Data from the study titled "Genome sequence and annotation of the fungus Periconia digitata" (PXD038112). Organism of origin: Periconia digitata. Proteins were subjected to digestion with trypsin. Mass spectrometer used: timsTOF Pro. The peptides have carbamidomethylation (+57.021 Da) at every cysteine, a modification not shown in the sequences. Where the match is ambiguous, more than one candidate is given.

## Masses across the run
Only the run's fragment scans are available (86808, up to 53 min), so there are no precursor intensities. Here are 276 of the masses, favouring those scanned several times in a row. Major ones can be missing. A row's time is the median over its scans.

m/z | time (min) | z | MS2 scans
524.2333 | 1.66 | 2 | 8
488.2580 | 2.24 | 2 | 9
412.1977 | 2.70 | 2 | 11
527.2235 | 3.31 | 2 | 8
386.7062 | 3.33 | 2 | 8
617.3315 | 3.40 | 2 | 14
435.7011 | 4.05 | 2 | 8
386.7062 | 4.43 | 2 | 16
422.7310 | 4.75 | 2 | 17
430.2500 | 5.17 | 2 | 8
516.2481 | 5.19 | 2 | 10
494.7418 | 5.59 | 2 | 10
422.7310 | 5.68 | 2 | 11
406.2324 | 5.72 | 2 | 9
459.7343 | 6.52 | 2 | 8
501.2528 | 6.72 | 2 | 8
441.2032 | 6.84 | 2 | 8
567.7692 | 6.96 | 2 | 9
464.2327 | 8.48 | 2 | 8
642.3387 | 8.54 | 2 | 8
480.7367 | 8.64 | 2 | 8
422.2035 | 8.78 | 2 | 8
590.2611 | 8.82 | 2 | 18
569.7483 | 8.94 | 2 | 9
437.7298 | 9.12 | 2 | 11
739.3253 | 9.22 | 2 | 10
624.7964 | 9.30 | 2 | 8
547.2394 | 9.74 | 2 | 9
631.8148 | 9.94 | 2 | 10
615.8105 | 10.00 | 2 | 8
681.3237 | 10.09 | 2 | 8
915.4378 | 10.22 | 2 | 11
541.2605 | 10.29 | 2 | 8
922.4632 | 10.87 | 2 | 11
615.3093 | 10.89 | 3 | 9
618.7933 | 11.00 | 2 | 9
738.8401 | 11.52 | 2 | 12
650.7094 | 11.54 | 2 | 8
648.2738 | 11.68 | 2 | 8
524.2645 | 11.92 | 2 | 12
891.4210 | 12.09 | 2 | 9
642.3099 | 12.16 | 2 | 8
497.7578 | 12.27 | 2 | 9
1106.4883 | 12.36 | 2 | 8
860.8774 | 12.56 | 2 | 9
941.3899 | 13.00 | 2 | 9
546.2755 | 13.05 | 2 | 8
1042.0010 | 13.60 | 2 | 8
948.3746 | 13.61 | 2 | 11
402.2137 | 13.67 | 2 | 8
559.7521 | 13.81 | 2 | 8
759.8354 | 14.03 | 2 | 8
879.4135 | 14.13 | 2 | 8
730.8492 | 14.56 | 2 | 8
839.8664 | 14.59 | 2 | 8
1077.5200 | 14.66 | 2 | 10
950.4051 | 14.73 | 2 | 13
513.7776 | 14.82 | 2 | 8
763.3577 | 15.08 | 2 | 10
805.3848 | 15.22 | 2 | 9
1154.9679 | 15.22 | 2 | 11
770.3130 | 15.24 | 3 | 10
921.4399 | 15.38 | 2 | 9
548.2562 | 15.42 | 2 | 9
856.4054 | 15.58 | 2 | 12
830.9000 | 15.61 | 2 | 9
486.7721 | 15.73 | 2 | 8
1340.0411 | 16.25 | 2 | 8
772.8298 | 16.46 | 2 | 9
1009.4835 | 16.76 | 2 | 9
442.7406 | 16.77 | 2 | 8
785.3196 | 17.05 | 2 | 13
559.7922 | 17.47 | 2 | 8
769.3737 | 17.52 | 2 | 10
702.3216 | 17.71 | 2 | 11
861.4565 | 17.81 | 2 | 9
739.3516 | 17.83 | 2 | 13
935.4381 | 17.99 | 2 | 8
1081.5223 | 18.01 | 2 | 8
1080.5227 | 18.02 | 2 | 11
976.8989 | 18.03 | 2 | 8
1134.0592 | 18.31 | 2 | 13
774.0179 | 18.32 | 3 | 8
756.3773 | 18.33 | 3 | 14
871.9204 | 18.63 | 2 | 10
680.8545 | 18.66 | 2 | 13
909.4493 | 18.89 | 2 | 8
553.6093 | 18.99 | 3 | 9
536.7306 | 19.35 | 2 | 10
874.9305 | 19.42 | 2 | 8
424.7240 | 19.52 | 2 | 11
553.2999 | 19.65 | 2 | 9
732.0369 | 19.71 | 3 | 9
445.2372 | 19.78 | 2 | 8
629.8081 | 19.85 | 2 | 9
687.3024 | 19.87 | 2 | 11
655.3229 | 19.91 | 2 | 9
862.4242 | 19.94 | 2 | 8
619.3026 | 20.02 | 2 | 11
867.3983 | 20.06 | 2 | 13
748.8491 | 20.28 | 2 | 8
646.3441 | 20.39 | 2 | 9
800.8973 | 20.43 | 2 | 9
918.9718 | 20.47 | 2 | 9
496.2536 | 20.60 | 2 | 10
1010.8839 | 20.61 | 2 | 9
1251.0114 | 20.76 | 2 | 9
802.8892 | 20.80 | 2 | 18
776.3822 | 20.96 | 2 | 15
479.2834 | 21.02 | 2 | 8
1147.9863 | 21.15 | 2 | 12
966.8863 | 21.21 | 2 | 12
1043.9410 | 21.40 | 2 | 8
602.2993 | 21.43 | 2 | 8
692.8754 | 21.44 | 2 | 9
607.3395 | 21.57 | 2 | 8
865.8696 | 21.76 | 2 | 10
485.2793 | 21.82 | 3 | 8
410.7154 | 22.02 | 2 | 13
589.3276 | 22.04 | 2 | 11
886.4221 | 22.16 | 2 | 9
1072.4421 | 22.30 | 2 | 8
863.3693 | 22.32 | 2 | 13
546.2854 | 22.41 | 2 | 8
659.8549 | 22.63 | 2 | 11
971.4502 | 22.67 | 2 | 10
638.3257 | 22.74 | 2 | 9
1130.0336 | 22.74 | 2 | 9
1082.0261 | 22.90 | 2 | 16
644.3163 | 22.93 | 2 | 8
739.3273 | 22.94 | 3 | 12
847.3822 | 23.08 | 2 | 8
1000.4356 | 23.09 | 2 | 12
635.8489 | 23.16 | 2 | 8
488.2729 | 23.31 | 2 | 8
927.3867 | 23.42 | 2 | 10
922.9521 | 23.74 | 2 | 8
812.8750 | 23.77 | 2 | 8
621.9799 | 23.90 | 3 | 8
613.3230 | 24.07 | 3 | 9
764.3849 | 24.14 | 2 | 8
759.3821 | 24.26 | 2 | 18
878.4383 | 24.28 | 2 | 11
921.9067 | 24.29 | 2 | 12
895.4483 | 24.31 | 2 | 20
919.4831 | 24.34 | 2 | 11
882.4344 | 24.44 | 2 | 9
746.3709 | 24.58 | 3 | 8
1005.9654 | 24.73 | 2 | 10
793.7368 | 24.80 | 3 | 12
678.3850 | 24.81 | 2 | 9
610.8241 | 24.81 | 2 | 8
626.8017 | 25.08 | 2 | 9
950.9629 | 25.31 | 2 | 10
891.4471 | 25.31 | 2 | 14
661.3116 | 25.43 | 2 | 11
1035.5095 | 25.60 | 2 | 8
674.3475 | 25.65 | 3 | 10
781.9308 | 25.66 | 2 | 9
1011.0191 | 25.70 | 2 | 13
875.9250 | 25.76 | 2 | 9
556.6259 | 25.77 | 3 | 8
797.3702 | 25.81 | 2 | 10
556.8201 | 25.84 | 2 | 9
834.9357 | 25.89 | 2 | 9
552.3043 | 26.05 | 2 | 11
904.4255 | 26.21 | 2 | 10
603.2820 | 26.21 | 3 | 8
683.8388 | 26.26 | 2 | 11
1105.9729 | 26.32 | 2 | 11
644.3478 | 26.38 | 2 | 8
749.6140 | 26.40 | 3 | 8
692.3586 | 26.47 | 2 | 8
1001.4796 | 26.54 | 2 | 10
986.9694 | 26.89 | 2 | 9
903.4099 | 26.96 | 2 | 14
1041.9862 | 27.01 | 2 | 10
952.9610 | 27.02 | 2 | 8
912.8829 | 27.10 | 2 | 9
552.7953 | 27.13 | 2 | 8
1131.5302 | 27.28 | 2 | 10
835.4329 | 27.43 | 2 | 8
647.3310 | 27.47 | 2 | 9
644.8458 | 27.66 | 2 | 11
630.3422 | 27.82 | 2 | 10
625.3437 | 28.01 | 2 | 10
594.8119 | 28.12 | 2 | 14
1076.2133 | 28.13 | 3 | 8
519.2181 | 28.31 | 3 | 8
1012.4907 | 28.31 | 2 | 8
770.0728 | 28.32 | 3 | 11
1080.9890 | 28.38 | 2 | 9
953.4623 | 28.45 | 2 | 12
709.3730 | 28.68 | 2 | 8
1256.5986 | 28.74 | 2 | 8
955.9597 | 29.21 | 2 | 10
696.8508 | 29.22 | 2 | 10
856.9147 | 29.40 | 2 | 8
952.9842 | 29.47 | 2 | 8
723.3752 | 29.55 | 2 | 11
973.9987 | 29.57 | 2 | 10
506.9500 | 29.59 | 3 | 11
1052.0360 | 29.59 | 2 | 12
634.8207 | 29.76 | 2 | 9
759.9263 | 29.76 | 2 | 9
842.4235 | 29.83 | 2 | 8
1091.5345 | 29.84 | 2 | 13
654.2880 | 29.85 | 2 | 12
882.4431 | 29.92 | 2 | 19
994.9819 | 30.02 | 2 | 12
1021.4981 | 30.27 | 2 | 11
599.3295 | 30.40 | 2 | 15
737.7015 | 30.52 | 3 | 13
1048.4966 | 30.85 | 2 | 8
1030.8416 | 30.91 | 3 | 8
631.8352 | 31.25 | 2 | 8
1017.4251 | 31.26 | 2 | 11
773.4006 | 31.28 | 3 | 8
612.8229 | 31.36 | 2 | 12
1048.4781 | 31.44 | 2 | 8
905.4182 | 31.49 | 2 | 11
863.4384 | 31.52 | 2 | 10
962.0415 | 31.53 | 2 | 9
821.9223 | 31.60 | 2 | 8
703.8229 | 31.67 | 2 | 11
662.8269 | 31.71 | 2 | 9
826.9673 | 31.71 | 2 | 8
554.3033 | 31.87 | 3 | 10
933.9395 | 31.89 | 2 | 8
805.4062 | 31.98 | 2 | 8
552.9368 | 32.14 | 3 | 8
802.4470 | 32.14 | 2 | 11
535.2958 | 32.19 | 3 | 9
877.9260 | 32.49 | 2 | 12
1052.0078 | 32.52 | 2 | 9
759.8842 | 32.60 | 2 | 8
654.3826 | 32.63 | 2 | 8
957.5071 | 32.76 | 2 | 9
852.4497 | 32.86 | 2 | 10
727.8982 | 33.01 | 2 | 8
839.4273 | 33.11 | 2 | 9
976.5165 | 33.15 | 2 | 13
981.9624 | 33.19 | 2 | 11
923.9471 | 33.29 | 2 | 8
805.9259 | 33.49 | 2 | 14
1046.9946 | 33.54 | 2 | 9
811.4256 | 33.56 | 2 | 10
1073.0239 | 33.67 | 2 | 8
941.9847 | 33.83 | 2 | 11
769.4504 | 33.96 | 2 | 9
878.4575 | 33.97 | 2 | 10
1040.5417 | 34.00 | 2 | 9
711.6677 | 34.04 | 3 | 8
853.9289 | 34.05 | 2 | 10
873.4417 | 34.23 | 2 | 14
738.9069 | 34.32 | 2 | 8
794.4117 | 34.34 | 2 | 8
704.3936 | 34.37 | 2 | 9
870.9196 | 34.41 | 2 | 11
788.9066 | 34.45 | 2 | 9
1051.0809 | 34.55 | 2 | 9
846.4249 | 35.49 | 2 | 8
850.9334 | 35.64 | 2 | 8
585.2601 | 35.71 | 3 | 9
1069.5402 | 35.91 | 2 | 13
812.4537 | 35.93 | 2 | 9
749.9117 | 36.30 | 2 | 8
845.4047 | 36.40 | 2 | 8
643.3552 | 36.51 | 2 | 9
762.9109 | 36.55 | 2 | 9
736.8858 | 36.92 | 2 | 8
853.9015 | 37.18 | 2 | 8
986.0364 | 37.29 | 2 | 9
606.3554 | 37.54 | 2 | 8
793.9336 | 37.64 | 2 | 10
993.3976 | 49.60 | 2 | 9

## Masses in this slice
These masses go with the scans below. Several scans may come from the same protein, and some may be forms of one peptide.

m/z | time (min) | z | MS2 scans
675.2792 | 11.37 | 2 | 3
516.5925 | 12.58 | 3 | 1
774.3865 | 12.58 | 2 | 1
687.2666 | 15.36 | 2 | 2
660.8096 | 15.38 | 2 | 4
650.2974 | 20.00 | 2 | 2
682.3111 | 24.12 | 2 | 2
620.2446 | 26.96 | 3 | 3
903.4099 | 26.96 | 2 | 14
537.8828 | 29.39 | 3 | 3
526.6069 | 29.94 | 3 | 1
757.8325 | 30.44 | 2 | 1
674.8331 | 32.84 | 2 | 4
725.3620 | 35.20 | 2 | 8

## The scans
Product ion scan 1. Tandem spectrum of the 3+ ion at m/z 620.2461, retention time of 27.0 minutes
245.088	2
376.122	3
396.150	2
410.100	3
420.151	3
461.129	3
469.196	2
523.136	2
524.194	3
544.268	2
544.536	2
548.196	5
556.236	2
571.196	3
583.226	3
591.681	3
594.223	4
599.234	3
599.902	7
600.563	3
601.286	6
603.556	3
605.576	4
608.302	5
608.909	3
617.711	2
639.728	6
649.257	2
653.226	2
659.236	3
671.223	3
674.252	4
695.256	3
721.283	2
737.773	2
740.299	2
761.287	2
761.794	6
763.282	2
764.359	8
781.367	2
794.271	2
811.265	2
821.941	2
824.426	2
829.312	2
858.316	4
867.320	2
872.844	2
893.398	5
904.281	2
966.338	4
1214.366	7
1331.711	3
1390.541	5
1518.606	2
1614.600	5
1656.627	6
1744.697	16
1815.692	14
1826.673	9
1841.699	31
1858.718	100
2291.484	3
Fragment matches: 1858.718 (parent); 1744.697 (y14); 764.359 (y6); 893.398 (y7); 1390.541 (y11); 966.338 (b8); 469.196 (b4); 544.268 (y4); 872.844 (y14(2+))
Proposed sequence: NPQEITTEEYGSFYK and an iron(III) ion in place of three protons (+52.911 Da), position not fixed by the fragments
Conf.: uncertain
Could also be: none found
Source protein: Histidine kinase/HSP90-like ATPase domain-containing protein (PDIGIT_LOCUS8746, A0A9W4XS87), if the peptide is right

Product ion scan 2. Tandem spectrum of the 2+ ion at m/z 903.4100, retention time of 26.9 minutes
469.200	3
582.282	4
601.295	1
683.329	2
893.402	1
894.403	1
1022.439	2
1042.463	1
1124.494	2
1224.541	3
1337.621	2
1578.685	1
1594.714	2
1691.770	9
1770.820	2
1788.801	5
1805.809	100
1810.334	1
Fragment matches: 1805.809 (parent); 1691.770 (y14); 582.282 (b5); 469.200 (b4); 1224.541 (y10); 1594.714 (y13); 1337.621 (y11); 1022.439 (y8); 683.329 (b6); 601.295 (y5); 894.403 (parent-H2O(2+)); 893.402 (y7); 1042.463 (b9)
Proposed sequence: NPQEITTEEYGSFYK
Conf.: secure
Could also be: none found
Source protein: Histidine kinase/HSP90-like ATPase domain-containing protein (PDIGIT_LOCUS8746, A0A9W4XS87)

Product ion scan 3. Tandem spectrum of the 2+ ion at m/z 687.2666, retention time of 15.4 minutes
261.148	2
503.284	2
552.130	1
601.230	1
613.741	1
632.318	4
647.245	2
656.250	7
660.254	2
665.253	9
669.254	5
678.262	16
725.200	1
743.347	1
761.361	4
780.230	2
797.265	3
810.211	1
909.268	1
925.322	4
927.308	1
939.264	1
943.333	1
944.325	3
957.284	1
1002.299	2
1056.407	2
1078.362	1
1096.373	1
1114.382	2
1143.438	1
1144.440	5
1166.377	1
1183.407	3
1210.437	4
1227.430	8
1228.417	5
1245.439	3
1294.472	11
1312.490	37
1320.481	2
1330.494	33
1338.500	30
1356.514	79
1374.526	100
Fragment matches: 678.262 (parent-H2O(2+)); 1227.430 (b10); 632.318 (y5); 925.322 (y7-H2O); 761.361 (y6); 1056.407 (y8); 503.284 (y4); 1143.438 (y9); 743.347 (y6-H2O); 943.333 (y7); 613.741 (y10-H2O(2+))
Proposed sequence: ETSIEEEELNK, carrying an iron(III) ion in place of three protons (+52.911 Da) at an undetermined site
Conf.: uncertain
Could also be: none found
Source protein: Histidine kinase/HSP90-like ATPase domain-containing protein (PDIGIT_LOCUS8746, A0A9W4XS87), if the peptide is right

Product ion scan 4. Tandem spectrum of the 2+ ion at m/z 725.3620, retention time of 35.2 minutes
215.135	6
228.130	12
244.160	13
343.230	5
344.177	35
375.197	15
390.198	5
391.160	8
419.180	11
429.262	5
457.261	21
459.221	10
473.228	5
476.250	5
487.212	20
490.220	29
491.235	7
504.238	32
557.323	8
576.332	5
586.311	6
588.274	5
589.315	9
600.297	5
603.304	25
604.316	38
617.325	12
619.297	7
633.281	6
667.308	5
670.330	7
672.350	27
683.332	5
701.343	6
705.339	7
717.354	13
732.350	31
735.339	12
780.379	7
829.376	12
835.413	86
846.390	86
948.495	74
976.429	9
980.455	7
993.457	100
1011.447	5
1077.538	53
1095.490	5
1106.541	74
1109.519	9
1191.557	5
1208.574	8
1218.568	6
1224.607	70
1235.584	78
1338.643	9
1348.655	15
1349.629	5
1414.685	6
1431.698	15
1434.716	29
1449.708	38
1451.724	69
Fragment matches: 993.457 (y8); 846.390 (y7); 1235.584 (y10); 1106.541 (y9); 1449.708 (parent); 344.177 (b3); 504.238 (int ELFN); 732.350 (y6); 490.220 (y4); 603.304 (y5); 457.261 (b4); 375.197 (int LFN); 1348.655 (y11); 829.376 (y7-NH3); 419.180 (y3); 976.429 (y8-NH3); 391.160 (int FNE); 701.343 (b6-NH3); 1218.568 (y10-NH3); 586.311 (b5-H2O); 215.135 (b2); 390.198 (int ELF)
Proposed sequence: TLELFNEIAEDR
Conf.: secure
Could also be: none found
Source protein: Histidine kinase/HSP90-like ATPase domain-containing protein (PDIGIT_LOCUS8746, A0A9W4XS87)

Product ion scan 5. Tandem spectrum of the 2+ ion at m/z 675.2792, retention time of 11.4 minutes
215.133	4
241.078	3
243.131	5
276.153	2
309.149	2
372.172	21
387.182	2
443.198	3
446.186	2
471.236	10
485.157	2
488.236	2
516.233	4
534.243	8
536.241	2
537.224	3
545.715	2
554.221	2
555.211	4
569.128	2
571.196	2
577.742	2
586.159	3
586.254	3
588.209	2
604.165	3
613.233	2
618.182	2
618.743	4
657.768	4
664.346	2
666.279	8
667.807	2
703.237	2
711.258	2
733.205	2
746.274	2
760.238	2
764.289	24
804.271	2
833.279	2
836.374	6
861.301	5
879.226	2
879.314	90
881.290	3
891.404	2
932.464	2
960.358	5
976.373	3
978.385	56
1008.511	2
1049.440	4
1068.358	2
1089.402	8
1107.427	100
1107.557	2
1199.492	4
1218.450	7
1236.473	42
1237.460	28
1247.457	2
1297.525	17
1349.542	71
Fragment matches: 1107.427 (y9); 879.314 (y7); 1349.542 (parent); 978.385 (y8); 1236.473 (y10); 764.289 (y6); 372.172 (b3); 471.236 (b4); 666.279 (parent-H2O(2+)); 1089.402 (y9-H2O); 534.243 (y4); 1218.450 (y10-H2O); 960.358 (y8-H2O); 243.131 (b2); 861.301 (y7-H2O); 516.233 (y4-H2O); 618.743 (y10(2+)); 554.221 (y9(2+)); 387.182 (y3-H2O); 746.274 (y6-H2O); 276.153 (y2); 545.715 (y9-NH3(2+))
Proposed sequence: IEEVDDDEEEK
Conf.: secure
Could also be: none found
Source protein: Histidine kinase/HSP90-like ATPase domain-containing protein (PDIGIT_LOCUS8746, A0A9W4XS87)

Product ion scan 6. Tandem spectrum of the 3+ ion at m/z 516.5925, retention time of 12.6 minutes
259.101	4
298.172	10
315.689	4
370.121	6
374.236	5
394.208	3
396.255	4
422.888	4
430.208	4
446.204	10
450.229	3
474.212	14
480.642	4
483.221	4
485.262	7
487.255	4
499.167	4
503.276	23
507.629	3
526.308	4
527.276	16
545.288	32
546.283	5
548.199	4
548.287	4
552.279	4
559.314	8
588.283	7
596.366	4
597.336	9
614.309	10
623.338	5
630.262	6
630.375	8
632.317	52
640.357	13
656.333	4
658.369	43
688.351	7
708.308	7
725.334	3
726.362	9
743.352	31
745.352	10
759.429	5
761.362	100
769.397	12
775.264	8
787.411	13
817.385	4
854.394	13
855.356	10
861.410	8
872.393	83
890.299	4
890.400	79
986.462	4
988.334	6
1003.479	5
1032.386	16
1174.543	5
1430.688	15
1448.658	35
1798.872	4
Fragment matches: 761.362 (y6); 872.393 (y7-H2O); 890.400 (y7); 632.317 (y5); 658.369 (b6); 545.288 (b5); 743.352 (y6-H2O); 503.276 (y4); 527.276 (b5-H2O); 1430.688 (y12-H2O); 640.357 (b6-H2O); 787.411 (b7); 769.397 (b7-H2O); 614.309 (y5-H2O); 630.375 (a6); 485.262 (y4-H2O); 374.236 (y3); 1174.543 (b10); 1003.479 (y8); 986.462 (y8-NH3); 394.208 (b7(2+))
Proposed sequence: VKETSIEEEELNK
Conf.: secure
Could also be: none found
Source protein: Histidine kinase/HSP90-like ATPase domain-containing protein (PDIGIT_LOCUS8746, A0A9W4XS87)

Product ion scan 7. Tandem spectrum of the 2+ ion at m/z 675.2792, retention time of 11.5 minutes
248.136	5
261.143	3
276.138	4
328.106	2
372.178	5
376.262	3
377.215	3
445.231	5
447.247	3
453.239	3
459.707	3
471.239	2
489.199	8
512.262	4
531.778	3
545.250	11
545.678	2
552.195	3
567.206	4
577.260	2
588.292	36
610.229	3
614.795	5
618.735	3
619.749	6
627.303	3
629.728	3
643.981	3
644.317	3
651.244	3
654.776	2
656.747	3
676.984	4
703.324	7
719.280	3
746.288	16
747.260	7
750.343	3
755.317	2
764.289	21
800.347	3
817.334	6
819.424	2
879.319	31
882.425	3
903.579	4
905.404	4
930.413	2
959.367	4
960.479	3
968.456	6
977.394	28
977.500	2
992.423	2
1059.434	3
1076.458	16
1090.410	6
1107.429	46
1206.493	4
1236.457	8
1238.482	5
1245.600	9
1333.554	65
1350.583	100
The same precursor as scan 5 and at about the same time. The peaks in common include scan 5's b3, b4, y6, y7, y9, y10 and y10(2+).
Fragment matches: 1107.429 (y9); 879.319 (y7); 764.289 (y6); 746.288 (y6-H2O); 1236.457 (y10); 747.260 (y6-NH3); 1090.410 (y9-NH3); 372.178 (b3); 618.735 (y10(2+)); 610.229 (y10-NH3(2+)); 453.239 (b4-H2O); 471.239 (b4)
Proposed sequence: IEEVDDDEEEK
Conf.: secure
Could also be: none found
Source protein: Histidine kinase/HSP90-like ATPase domain-containing protein (PDIGIT_LOCUS8746, A0A9W4XS87)

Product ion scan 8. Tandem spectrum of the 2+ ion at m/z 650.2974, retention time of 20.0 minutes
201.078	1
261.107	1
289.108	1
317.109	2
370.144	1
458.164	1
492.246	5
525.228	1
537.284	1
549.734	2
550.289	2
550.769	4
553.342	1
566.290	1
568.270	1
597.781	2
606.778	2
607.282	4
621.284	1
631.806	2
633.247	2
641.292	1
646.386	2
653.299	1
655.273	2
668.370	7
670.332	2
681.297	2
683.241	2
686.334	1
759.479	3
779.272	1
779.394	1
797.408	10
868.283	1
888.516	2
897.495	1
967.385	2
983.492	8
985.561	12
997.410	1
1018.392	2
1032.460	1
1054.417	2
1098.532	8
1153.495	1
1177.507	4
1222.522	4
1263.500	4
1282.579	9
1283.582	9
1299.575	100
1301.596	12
Fragment matches: 797.408 (y7); 1098.532 (y9); 983.492 (y8); 668.370 (y6); 492.246 (y8(2+)); 1054.417 (b9); 606.778 (y10(2+)); 597.781 (y10-H2O(2+)); 317.109 (b3); 641.292 (parent-H2O(2+)); 1153.495 (b10); 997.410 (b8); 779.394 (y7-H2O); 553.342 (y5)
Proposed sequence: SNDWEDHLGVK
Conf.: secure
Could also be: none found
Source protein: Histidine kinase/HSP90-like ATPase domain-containing protein (PDIGIT_LOCUS8746, A0A9W4XS87)

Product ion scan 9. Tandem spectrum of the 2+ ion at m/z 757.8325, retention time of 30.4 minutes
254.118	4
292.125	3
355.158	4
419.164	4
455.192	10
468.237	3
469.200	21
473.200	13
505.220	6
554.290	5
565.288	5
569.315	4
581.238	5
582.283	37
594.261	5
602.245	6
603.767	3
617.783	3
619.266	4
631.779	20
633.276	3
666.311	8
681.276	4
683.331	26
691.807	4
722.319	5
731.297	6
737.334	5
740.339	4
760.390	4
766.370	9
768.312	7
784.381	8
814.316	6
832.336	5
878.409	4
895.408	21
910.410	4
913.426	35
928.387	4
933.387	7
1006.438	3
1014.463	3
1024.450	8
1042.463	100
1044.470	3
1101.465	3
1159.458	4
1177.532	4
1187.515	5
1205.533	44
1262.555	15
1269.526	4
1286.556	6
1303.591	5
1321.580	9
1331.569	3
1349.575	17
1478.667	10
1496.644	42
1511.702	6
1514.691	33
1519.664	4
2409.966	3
Against scan 2, this peptide measures about 291.15 Da lighter. Shared peaks include that scan's b4, b5, b6 and b9. Shifted by that mass: scan 2's y7 to 602.245 (y5 here), y8 to 731.297 (y6 here), y10 to 933.387 (y8 here).
Fragment matches: 1042.463 (b9); 1205.533 (b10); 582.283 (b5); 913.426 (b8); 683.331 (b6); 895.408 (b8-H2O); 469.200 (b4); 1349.575 (b12); 1262.555 (b11); 473.200 (y4); 455.192 (y4-H2O); 766.370 (b7-H2O); 1024.450 (b9-H2O); 666.311 (b6-NH3); 784.381 (b7); 933.387 (y8); 731.297 (y6); 1286.556 (y11-NH3); 602.245 (y5); 814.316 (y7-H2O); 832.336 (y7); 554.290 (a5); 1303.591 (y11); 1187.515 (b10-H2O); 1177.532 (a10); 355.158 (int PQE); 292.125 (y3-H2O); 1331.569 (b12-H2O)
Proposed sequence: NPQEITTEEYGSF
Conf.: probable
Could also be: PNQEITTEEYGSF, outside chance
Source protein: Histidine kinase/HSP90-like ATPase domain-containing protein (PDIGIT_LOCUS8746, A0A9W4XS87)

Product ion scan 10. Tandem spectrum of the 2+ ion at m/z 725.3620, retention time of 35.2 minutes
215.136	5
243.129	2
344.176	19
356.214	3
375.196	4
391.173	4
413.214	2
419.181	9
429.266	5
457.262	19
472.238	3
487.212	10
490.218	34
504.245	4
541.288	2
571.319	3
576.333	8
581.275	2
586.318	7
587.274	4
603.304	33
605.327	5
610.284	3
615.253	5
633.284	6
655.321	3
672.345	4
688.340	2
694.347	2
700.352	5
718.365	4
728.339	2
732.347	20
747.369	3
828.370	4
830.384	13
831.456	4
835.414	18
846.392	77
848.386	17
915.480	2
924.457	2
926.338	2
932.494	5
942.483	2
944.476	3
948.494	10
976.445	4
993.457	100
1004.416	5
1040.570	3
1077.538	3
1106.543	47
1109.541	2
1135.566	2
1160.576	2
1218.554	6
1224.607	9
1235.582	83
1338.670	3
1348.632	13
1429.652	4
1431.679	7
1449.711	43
Same precursor as scan 4 and at about the same time. Shared peaks include scan 4's y3, y4, y5, y6, y7, y8, y9 and y10.
Fragment matches: 993.457 (y8); 1235.582 (y10); 846.392 (y7); 1106.543 (y9); 1449.711 (parent); 490.218 (y4); 603.304 (y5); 732.347 (y6); 457.262 (b4); 344.176 (b3); 830.384 (b7-NH3); 419.181 (y3); 586.318 (b5-H2O); 1218.554 (y10-NH3); 429.266 (a4); 700.352 (b6-H2O); 215.136 (b2); 504.245 (int ELFN); 718.365 (b6); 976.445 (y8-NH3); 828.370 (y7-H2O); 356.214 (int LEL); 1160.576 (b10); 942.483 (b8-H2O)
Proposed sequence: TLELFNEIAEDR
Conf.: secure
Could also be: none found
Source protein: Histidine kinase/HSP90-like ATPase domain-containing protein (PDIGIT_LOCUS8746, A0A9W4XS87)

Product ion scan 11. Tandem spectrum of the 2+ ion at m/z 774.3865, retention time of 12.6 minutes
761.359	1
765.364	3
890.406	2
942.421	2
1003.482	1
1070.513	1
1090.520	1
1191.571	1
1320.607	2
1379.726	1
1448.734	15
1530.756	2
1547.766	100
The same neutral mass as scan 6, in a different charge state and at about the same time. Shared peaks include that scan's y6, y7 and y8.
Fragment matches: 1547.766 (parent); 890.406 (y7); 1320.607 (y11); 761.359 (y6); 1191.571 (y10); 1003.482 (y8); 1090.520 (y9)
Proposed sequence: VKETSIEEEELNK
Conf.: secure
Could also be: none found
Source protein: Histidine kinase/HSP90-like ATPase domain-containing protein (PDIGIT_LOCUS8746, A0A9W4XS87)

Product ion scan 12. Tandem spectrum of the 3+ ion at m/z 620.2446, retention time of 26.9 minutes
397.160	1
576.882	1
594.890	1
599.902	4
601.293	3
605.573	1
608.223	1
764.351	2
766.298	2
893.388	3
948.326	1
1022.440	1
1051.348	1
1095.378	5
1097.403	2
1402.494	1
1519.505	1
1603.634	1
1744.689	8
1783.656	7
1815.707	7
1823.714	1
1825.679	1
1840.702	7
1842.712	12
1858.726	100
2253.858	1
Fragment matches: 1858.726 (parent); 1744.689 (y14); 1095.378 (b9); 601.293 (y5); 893.388 (y7); 764.351 (y6); 1022.440 (y8); 1402.494 (b12); 948.326 (b8-H2O)
Proposed sequence: NPQEITTEEYGSFYK with an iron(III) ion in place of three protons (+52.911 Da); the site is not settled
Conf.: uncertain
Could also be: none found
Source protein: Histidine kinase/HSP90-like ATPase domain-containing protein (PDIGIT_LOCUS8746, A0A9W4XS87), if the peptide is right

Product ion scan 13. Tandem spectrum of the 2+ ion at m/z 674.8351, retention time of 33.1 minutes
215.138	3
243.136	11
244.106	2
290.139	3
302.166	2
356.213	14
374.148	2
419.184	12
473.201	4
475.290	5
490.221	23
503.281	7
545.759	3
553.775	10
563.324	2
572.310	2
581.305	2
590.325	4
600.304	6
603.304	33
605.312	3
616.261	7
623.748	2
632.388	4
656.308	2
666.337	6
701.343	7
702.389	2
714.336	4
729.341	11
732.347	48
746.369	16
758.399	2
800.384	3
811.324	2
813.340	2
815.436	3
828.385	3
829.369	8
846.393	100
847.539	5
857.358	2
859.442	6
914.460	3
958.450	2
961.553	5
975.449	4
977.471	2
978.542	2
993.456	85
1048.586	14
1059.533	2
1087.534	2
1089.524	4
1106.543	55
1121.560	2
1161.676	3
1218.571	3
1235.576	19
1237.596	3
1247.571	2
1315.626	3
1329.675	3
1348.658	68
Compared with scan 4, this peptide measures about 101.05 Da lighter. The peaks in common include scan 4's y3, y4, y5, y6, y7, y8, y9 and y10. Moved by the same mass: that scan's b4 to 356.213 (b3 here).
Fragment matches: 846.393 (y7); 993.456 (y8); 1348.658 (parent); 1106.543 (y9); 732.347 (y6); 603.304 (y5); 490.221 (y4); 1235.576 (y10); 746.369 (b6); 356.213 (b3); 419.184 (y3); 243.136 (b2); 729.341 (b6-NH3); 553.775 (y9(2+)); 829.369 (y7-NH3); 503.281 (b4); 666.337 (parent-NH3(2+)); 859.442 (b7); 600.304 (b5-NH3); 475.290 (a4); 1089.524 (y9-NH3); 975.449 (y8-H2O); 714.336 (y6-H2O); 473.201 (y4-NH3); 215.138 (a2); 1218.571 (y10-NH3); 290.139 (y2); 828.385 (y7-H2O); 1059.533 (b9)
Proposed sequence: LELFNEIAEDR
Conf.: secure
Could also be: none found
Source protein: Histidine kinase/HSP90-like ATPase domain-containing protein (PDIGIT_LOCUS8746, A0A9W4XS87)

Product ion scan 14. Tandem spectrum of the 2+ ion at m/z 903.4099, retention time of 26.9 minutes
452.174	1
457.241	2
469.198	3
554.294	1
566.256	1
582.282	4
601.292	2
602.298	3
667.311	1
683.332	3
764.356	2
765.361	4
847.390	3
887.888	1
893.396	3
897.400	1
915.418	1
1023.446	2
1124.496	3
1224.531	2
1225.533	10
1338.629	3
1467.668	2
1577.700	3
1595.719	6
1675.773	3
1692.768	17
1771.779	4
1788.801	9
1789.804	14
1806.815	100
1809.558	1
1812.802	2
The same precursor as scan 2 and at about the same time. Recurring here: scan 2's b4, b5, b6, y5, y7 and y10.
Fragment matches: 582.282 (b5); 1577.700 (y13-NH3); 469.198 (b4); 683.332 (b6); 893.396 (y7); 457.241 (y3); 601.292 (y5); 764.356 (y6); 1224.531 (y10); 452.174 (b4-NH3)
Proposed sequence: NPQEITTEEYGSFYK
Conf.: probable
Could also be: none found
Source protein: Histidine kinase/HSP90-like ATPase domain-containing protein (PDIGIT_LOCUS8746, A0A9W4XS87)

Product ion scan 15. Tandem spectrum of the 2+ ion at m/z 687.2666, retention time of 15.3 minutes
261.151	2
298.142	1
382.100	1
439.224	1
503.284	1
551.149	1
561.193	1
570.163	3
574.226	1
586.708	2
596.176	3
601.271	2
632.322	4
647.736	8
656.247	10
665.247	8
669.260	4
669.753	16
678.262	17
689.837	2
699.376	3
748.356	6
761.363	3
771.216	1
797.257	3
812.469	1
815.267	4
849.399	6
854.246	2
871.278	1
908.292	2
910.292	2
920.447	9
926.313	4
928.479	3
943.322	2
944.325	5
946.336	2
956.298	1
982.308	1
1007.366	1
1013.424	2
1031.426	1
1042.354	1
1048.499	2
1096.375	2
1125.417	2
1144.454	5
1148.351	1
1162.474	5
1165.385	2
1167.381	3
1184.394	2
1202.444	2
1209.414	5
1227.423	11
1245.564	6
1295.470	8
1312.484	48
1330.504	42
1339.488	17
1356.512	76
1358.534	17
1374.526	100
Fragment matches: 678.262 (parent-H2O(2+)); 1227.423 (b10); 1209.414 (b10-H2O); 632.322 (y5); 761.363 (y6); 261.151 (y2); 1125.417 (y9-H2O); 943.322 (y7); 503.284 (y4)
Proposed sequence: ETSIEEEELNK with an iron(III) ion in place of three protons (+52.911 Da) (unlocalised)
Conf.: uncertain
Could also be: none found
Source protein: Histidine kinase/HSP90-like ATPase domain-containing protein (PDIGIT_LOCUS8746, A0A9W4XS87), if the peptide is right

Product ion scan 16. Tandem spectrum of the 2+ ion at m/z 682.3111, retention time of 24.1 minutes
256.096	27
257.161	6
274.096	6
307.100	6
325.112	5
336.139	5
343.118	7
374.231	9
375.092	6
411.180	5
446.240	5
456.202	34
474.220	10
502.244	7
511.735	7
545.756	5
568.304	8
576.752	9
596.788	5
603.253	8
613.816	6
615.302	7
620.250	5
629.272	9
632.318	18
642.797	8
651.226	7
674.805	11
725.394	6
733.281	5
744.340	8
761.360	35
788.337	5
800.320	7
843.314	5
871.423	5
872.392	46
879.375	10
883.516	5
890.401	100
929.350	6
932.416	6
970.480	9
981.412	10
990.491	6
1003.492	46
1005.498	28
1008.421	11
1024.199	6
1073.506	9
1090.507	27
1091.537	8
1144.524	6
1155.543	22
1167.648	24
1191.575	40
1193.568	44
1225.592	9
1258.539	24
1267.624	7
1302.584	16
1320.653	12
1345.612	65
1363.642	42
Relative to scan 6, this peptide measures about 184.15 Da lighter. The peaks in common include scan 6's y3, y5, y6, y7 and y8. Moved by the same mass: scan 6's b6 to 474.220 (b4 here), b7 to 603.253 (b5 here).
Fragment matches: 890.401 (y7); 1003.492 (y8); 872.392 (y7-H2O); 1191.575 (y10); 761.360 (y6); 456.202 (b4-H2O); 256.096 (b2-H2O); 1090.507 (y9); 632.318 (y5); 474.220 (b4); 374.231 (y3); 1073.506 (y9-NH3); 744.340 (y6-NH3); 603.253 (b5); 502.244 (y8(2+)); 615.302 (y5-NH3); 343.118 (b3-H2O); 274.096 (b2); 843.314 (b7-H2O); 545.756 (y9(2+))
Proposed sequence: [+43.0058]-ETSIEEEELNK
Conf.: favoured
Could also be: none found
Source protein: Histidine kinase/HSP90-like ATPase domain-containing protein (PDIGIT_LOCUS8746, A0A9W4XS87), if the peptide is right

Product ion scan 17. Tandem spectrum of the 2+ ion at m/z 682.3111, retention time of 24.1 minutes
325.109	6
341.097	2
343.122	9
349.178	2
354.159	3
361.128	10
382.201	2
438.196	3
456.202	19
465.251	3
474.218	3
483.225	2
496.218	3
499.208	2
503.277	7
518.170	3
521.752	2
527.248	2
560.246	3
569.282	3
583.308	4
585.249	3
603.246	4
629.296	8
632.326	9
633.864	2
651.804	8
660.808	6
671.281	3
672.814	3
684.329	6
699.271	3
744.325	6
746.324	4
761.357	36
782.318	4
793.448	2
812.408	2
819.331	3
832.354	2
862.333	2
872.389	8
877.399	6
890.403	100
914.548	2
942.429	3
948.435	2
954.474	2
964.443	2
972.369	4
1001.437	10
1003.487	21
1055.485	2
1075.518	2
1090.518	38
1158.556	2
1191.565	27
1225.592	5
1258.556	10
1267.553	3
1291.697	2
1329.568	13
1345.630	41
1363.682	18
Compared with scan 6, the neutral mass is about 184.15 Da lighter. The peaks in common include scan 6's y4, y5, y6, y7 and y8. Shifted by that mass: scan 6's b6 to 474.218 (b4 here).
Fragment matches: 890.403 (y7); 1090.518 (y9); 761.357 (y6); 1191.565 (y10); 1003.487 (y8); 456.202 (b4-H2O); 361.128 (b3); 632.326 (y5); 343.122 (b3-H2O); 872.389 (y7-H2O); 503.277 (y4); 972.369 (b8-H2O); 474.218 (b4); 585.249 (b5-H2O)
Proposed sequence: [+43.0058]-ETSIEEEELNK
Conf.: favoured
Could also be: none found
Source protein: Histidine kinase/HSP90-like ATPase domain-containing protein (PDIGIT_LOCUS8746, A0A9W4XS87), if the peptide is right

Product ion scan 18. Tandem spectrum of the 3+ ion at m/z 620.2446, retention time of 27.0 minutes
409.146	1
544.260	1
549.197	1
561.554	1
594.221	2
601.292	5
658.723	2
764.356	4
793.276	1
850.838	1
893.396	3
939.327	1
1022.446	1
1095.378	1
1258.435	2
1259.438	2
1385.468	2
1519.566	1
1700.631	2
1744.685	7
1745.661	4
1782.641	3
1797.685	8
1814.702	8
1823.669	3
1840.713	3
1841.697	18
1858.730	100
Fragment matches: 1858.730 (parent); 1744.685 (y14); 601.292 (y5); 764.356 (y6); 893.396 (y7); 1385.468 (b12-NH3); 1259.438 (b10 iso1); 1258.435 (b10); 1519.566 (y12); 1022.446 (y8); 1095.378 (b9)
Proposed sequence: NPQEITTEEYGSFYK with an iron(III) ion in place of three protons (+52.911 Da); the site is not settled
Conf.: uncertain
Could also be: none found
Source protein: Histidine kinase/HSP90-like ATPase domain-containing protein (PDIGIT_LOCUS8746, A0A9W4XS87), if the peptide is right

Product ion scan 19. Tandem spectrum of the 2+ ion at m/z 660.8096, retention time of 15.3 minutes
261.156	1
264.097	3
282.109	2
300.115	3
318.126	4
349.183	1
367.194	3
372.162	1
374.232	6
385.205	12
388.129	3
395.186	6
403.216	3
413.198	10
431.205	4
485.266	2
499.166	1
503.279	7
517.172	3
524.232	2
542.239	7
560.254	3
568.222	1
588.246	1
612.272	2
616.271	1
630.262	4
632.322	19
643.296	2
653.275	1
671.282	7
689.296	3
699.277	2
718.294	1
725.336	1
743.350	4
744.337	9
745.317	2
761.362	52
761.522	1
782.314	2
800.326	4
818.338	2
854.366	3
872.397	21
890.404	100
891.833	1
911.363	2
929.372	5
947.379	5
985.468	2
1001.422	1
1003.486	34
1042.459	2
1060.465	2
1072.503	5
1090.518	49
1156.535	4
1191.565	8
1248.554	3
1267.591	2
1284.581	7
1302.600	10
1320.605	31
Against scan 6, the neutral mass is about 227.15 Da lighter. Recurring here: scan 6's y4, y5, y6, y7 and y8. Shifted by that mass: that scan's b7 to 560.254 (b5 here), b10 to 947.379 (b8 here).
Fragment matches: 890.404 (y7); 761.362 (y6); 1090.518 (y9); 1003.486 (y8); 1320.605 (parent); 872.397 (y7-H2O); 632.322 (y5); 413.198 (b4-H2O); 744.337 (y6-NH3); 1191.565 (y10); 671.282 (b6-H2O); 542.239 (b5-H2O); 503.279 (y4); 929.372 (b8-H2O); 947.379 (b8); 1072.503 (y9-H2O); 318.126 (b3); 743.350 (y6-H2O); 800.326 (b7-H2O); 300.115 (b3-H2O); 560.254 (b5); 689.296 (b6); 517.172 (int EEEE); 1042.459 (b9-H2O); 985.468 (y8-H2O); 485.266 (y4-H2O); 818.338 (b7); 1060.465 (b9); 261.156 (y2)
Proposed sequence: ETSIEEEELNK
Conf.: secure
Could also be: none found
Source protein: Histidine kinase/HSP90-like ATPase domain-containing protein (PDIGIT_LOCUS8746, A0A9W4XS87)

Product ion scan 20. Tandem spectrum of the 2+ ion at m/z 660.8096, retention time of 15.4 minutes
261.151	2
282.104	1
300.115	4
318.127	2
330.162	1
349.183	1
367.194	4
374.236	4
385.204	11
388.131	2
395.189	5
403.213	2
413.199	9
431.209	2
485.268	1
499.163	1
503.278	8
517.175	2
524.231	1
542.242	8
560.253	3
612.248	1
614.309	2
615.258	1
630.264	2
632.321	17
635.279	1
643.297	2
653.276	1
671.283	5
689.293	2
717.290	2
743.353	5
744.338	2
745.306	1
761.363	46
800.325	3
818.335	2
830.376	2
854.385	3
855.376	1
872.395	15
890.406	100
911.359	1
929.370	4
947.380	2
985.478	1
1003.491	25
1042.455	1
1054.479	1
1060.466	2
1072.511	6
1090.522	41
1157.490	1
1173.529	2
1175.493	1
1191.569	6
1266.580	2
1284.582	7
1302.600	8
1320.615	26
The same precursor as scan 19 and at about the same time. The peaks in common include that scan's y2, y4, y5, y6, y7, y8, y9 and y10.
Fragment matches: 890.406 (y7); 761.363 (y6); 1090.522 (y9); 1320.615 (parent); 1003.491 (y8); 632.321 (y5); 872.395 (y7-H2O); 413.199 (b4-H2O); 503.278 (y4); 542.242 (b5-H2O); 1191.569 (y10); 1072.511 (y9-H2O); 671.283 (b6-H2O); 743.353 (y6-H2O); 300.115 (b3-H2O); 929.370 (b8-H2O); 374.236 (y3); 800.325 (b7-H2O); 560.253 (b5); 947.380 (b8); 261.151 (y2); 431.209 (b4); 744.338 (y6-NH3); 318.127 (b3); 614.309 (y5-H2O); 689.293 (b6); 388.131 (int EEE); 1060.466 (b9); 818.335 (b7); 517.175 (int EEEE); 403.213 (a4); 485.268 (y4-H2O); 1042.455 (b9-H2O); 985.478 (y8-H2O); 1157.490 (b10-NH3); 330.162 (int SIE)
Proposed sequence: ETSIEEEELNK
Conf.: secure
Could also be: none found
Source protein: Histidine kinase/HSP90-like ATPase domain-containing protein (PDIGIT_LOCUS8746, A0A9W4XS87)

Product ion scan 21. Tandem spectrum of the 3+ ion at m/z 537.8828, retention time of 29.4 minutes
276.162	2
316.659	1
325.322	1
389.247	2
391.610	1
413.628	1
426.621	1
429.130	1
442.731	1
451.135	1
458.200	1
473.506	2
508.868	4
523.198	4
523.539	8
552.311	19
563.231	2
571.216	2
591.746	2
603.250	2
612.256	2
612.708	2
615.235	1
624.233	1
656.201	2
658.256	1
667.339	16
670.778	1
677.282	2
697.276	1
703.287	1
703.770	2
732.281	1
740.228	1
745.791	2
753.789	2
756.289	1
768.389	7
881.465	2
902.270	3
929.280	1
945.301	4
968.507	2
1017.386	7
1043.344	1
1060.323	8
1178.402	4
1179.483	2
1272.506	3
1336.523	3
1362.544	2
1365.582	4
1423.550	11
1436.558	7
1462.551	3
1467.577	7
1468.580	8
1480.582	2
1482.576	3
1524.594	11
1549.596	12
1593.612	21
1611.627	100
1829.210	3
Fragment matches: 1611.627 (parent); 552.311 (y4); 667.339 (y5); 1524.594 (y13); 1468.580 (y12 iso1); 1060.323 (b10); 768.389 (y6); 1467.577 (y12); 508.868 (y13(3+)); 945.301 (b9); 389.247 (y3); 968.507 (y8); 276.162 (y2); 753.789 (y13-H2O(2+)); 881.465 (y7)
Proposed sequence: SGDETTSLTDYITR with an iron(III) ion in place of three protons (+52.911 Da); the site is not settled
Conf.: probable
Could also be: none found
Source protein: Histidine kinase/HSP90-like ATPase domain-containing protein (PDIGIT_LOCUS8746, A0A9W4XS87)

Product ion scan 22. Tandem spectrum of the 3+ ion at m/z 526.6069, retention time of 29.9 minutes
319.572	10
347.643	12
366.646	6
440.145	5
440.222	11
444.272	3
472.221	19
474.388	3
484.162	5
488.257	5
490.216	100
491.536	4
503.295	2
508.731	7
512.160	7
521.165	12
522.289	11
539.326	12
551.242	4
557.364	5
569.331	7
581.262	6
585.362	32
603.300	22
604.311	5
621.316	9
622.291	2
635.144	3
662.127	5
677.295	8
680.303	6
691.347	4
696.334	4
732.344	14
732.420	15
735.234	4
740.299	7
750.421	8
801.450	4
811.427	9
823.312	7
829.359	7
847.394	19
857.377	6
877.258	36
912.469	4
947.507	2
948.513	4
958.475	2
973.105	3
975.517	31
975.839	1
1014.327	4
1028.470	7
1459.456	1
Compared with scan 4, the neutral mass is about 128.09 Da heavier. The peaks in common include scan 4's y4, y5 and y6. Shifted by that mass: scan 4's b4 to 585.362 (b5 here).
Fragment matches: 490.216 (y4); 585.362 (b5); 975.517 (b8); 603.300 (y5); 472.221 (y4-H2O); 732.420 (b6); 732.344 (y6); 829.359 (y7-NH3); 488.257 (b8(2+)); 958.475 (b8-NH3); 947.507 (a8)
Proposed sequence: KTLELFNEIAEDR
Conf.: probable
Could also be: none found
Source protein: Histidine kinase/HSP90-like ATPase domain-containing protein (PDIGIT_LOCUS8746, A0A9W4XS87)

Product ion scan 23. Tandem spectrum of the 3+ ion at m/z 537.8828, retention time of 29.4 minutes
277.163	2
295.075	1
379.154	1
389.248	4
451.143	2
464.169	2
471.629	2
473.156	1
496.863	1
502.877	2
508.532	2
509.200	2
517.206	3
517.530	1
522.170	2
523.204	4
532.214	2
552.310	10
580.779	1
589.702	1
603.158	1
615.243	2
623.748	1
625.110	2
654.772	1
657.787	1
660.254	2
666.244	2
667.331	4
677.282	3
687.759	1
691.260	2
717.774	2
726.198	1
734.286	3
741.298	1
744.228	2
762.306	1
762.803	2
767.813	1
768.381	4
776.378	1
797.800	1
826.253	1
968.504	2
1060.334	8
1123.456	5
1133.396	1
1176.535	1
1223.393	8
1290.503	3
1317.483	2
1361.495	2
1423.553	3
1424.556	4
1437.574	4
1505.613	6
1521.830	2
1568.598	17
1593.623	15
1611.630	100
Same precursor as scan 21 and at about the same time. A modification may sit on another residue here, which would move the fragments between the two sites. The peaks in common include that scan's b10, y3, y4, y5, y6 and y8.
Fragment matches: 1611.630 (parent); 552.310 (y4); 1223.393 (b11); 1060.334 (b10); 768.381 (y6); 389.248 (y3); 667.331 (y5); 734.286 (y12(2+)); 762.803 (y13(2+)); 968.504 (y8); 532.214 (parent-NH3(3+)); 826.253 (b8-H2O)
Proposed sequence: SGDETTSLTDYITR with an iron(III) ion in place of three protons (+52.911 Da); the site is not settled
Conf.: probable
Could also be: none found
Source protein: Histidine kinase/HSP90-like ATPase domain-containing protein (PDIGIT_LOCUS8746, A0A9W4XS87)

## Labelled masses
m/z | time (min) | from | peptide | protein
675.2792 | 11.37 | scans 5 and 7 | IEEVDDDEEEK | Histidine kinase/HSP90-like ATPase domain-containing protein (A0A9W4XS87)
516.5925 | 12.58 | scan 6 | VKETSIEEEELNK | Histidine kinase/HSP90-like ATPase domain-containing protein (A0A9W4XS87)
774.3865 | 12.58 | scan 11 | VKETSIEEEELNK | Histidine kinase/HSP90-like ATPase domain-containing protein (A0A9W4XS87)
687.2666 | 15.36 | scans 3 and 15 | ETSIEEEELNK with an iron(III) ion in place of three protons (+52.911 Da) (unlocalised) (only a guess) | Histidine kinase/HSP90-like ATPase domain-containing protein (A0A9W4XS87), if the peptide is right
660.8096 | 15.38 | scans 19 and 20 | ETSIEEEELNK | Histidine kinase/HSP90-like ATPase domain-containing protein (A0A9W4XS87)
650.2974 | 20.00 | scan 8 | SNDWEDHLGVK | Histidine kinase/HSP90-like ATPase domain-containing protein (A0A9W4XS87)
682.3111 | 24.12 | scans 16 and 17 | [+43.0058]-ETSIEEEELNK (uncertain) | Histidine kinase/HSP90-like ATPase domain-containing protein (A0A9W4XS87), if the peptide is right
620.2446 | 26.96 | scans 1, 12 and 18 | NPQEITTEEYGSFYK with an iron(III) ion in place of three protons (+52.911 Da); the site is not settled (only a guess) | Histidine kinase/HSP90-like ATPase domain-containing protein (A0A9W4XS87), if the peptide is right
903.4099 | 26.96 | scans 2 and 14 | NPQEITTEEYGSFYK | Histidine kinase/HSP90-like ATPase domain-containing protein (A0A9W4XS87)
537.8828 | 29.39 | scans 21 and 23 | SGDETTSLTDYITR + an iron(III) ion in place of three protons (+52.911 Da) (site open) | Histidine kinase/HSP90-like ATPase domain-containing protein (A0A9W4XS87)
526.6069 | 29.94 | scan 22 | KTLELFNEIAEDR | Histidine kinase/HSP90-like ATPase domain-containing protein (A0A9W4XS87)
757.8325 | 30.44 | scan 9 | NPQEITTEEYGSF | Histidine kinase/HSP90-like ATPase domain-containing protein (A0A9W4XS87)
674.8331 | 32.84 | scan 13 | LELFNEIAEDR | Histidine kinase/HSP90-like ATPase domain-containing protein (A0A9W4XS87)
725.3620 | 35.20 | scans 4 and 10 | TLELFNEIAEDR | Histidine kinase/HSP90-like ATPase domain-containing protein (A0A9W4XS87)

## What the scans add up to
- Scans 2, 4, 5, 6, 7, 8, 9, 10, 11, 13, 14, 19, 20, 21, 22 and 23: 10 peptides of Histidine kinase/HSP90-like ATPase domain-containing protein (PDIGIT_LOCUS8746, A0A9W4XS87). These scans cover residues 236-246, 254-266, 274-288, 291-301, 393-405 and 444-457 of its 702 residues. Scans 1, 3, 12, 15, 16, 17 and 18 may belong here too.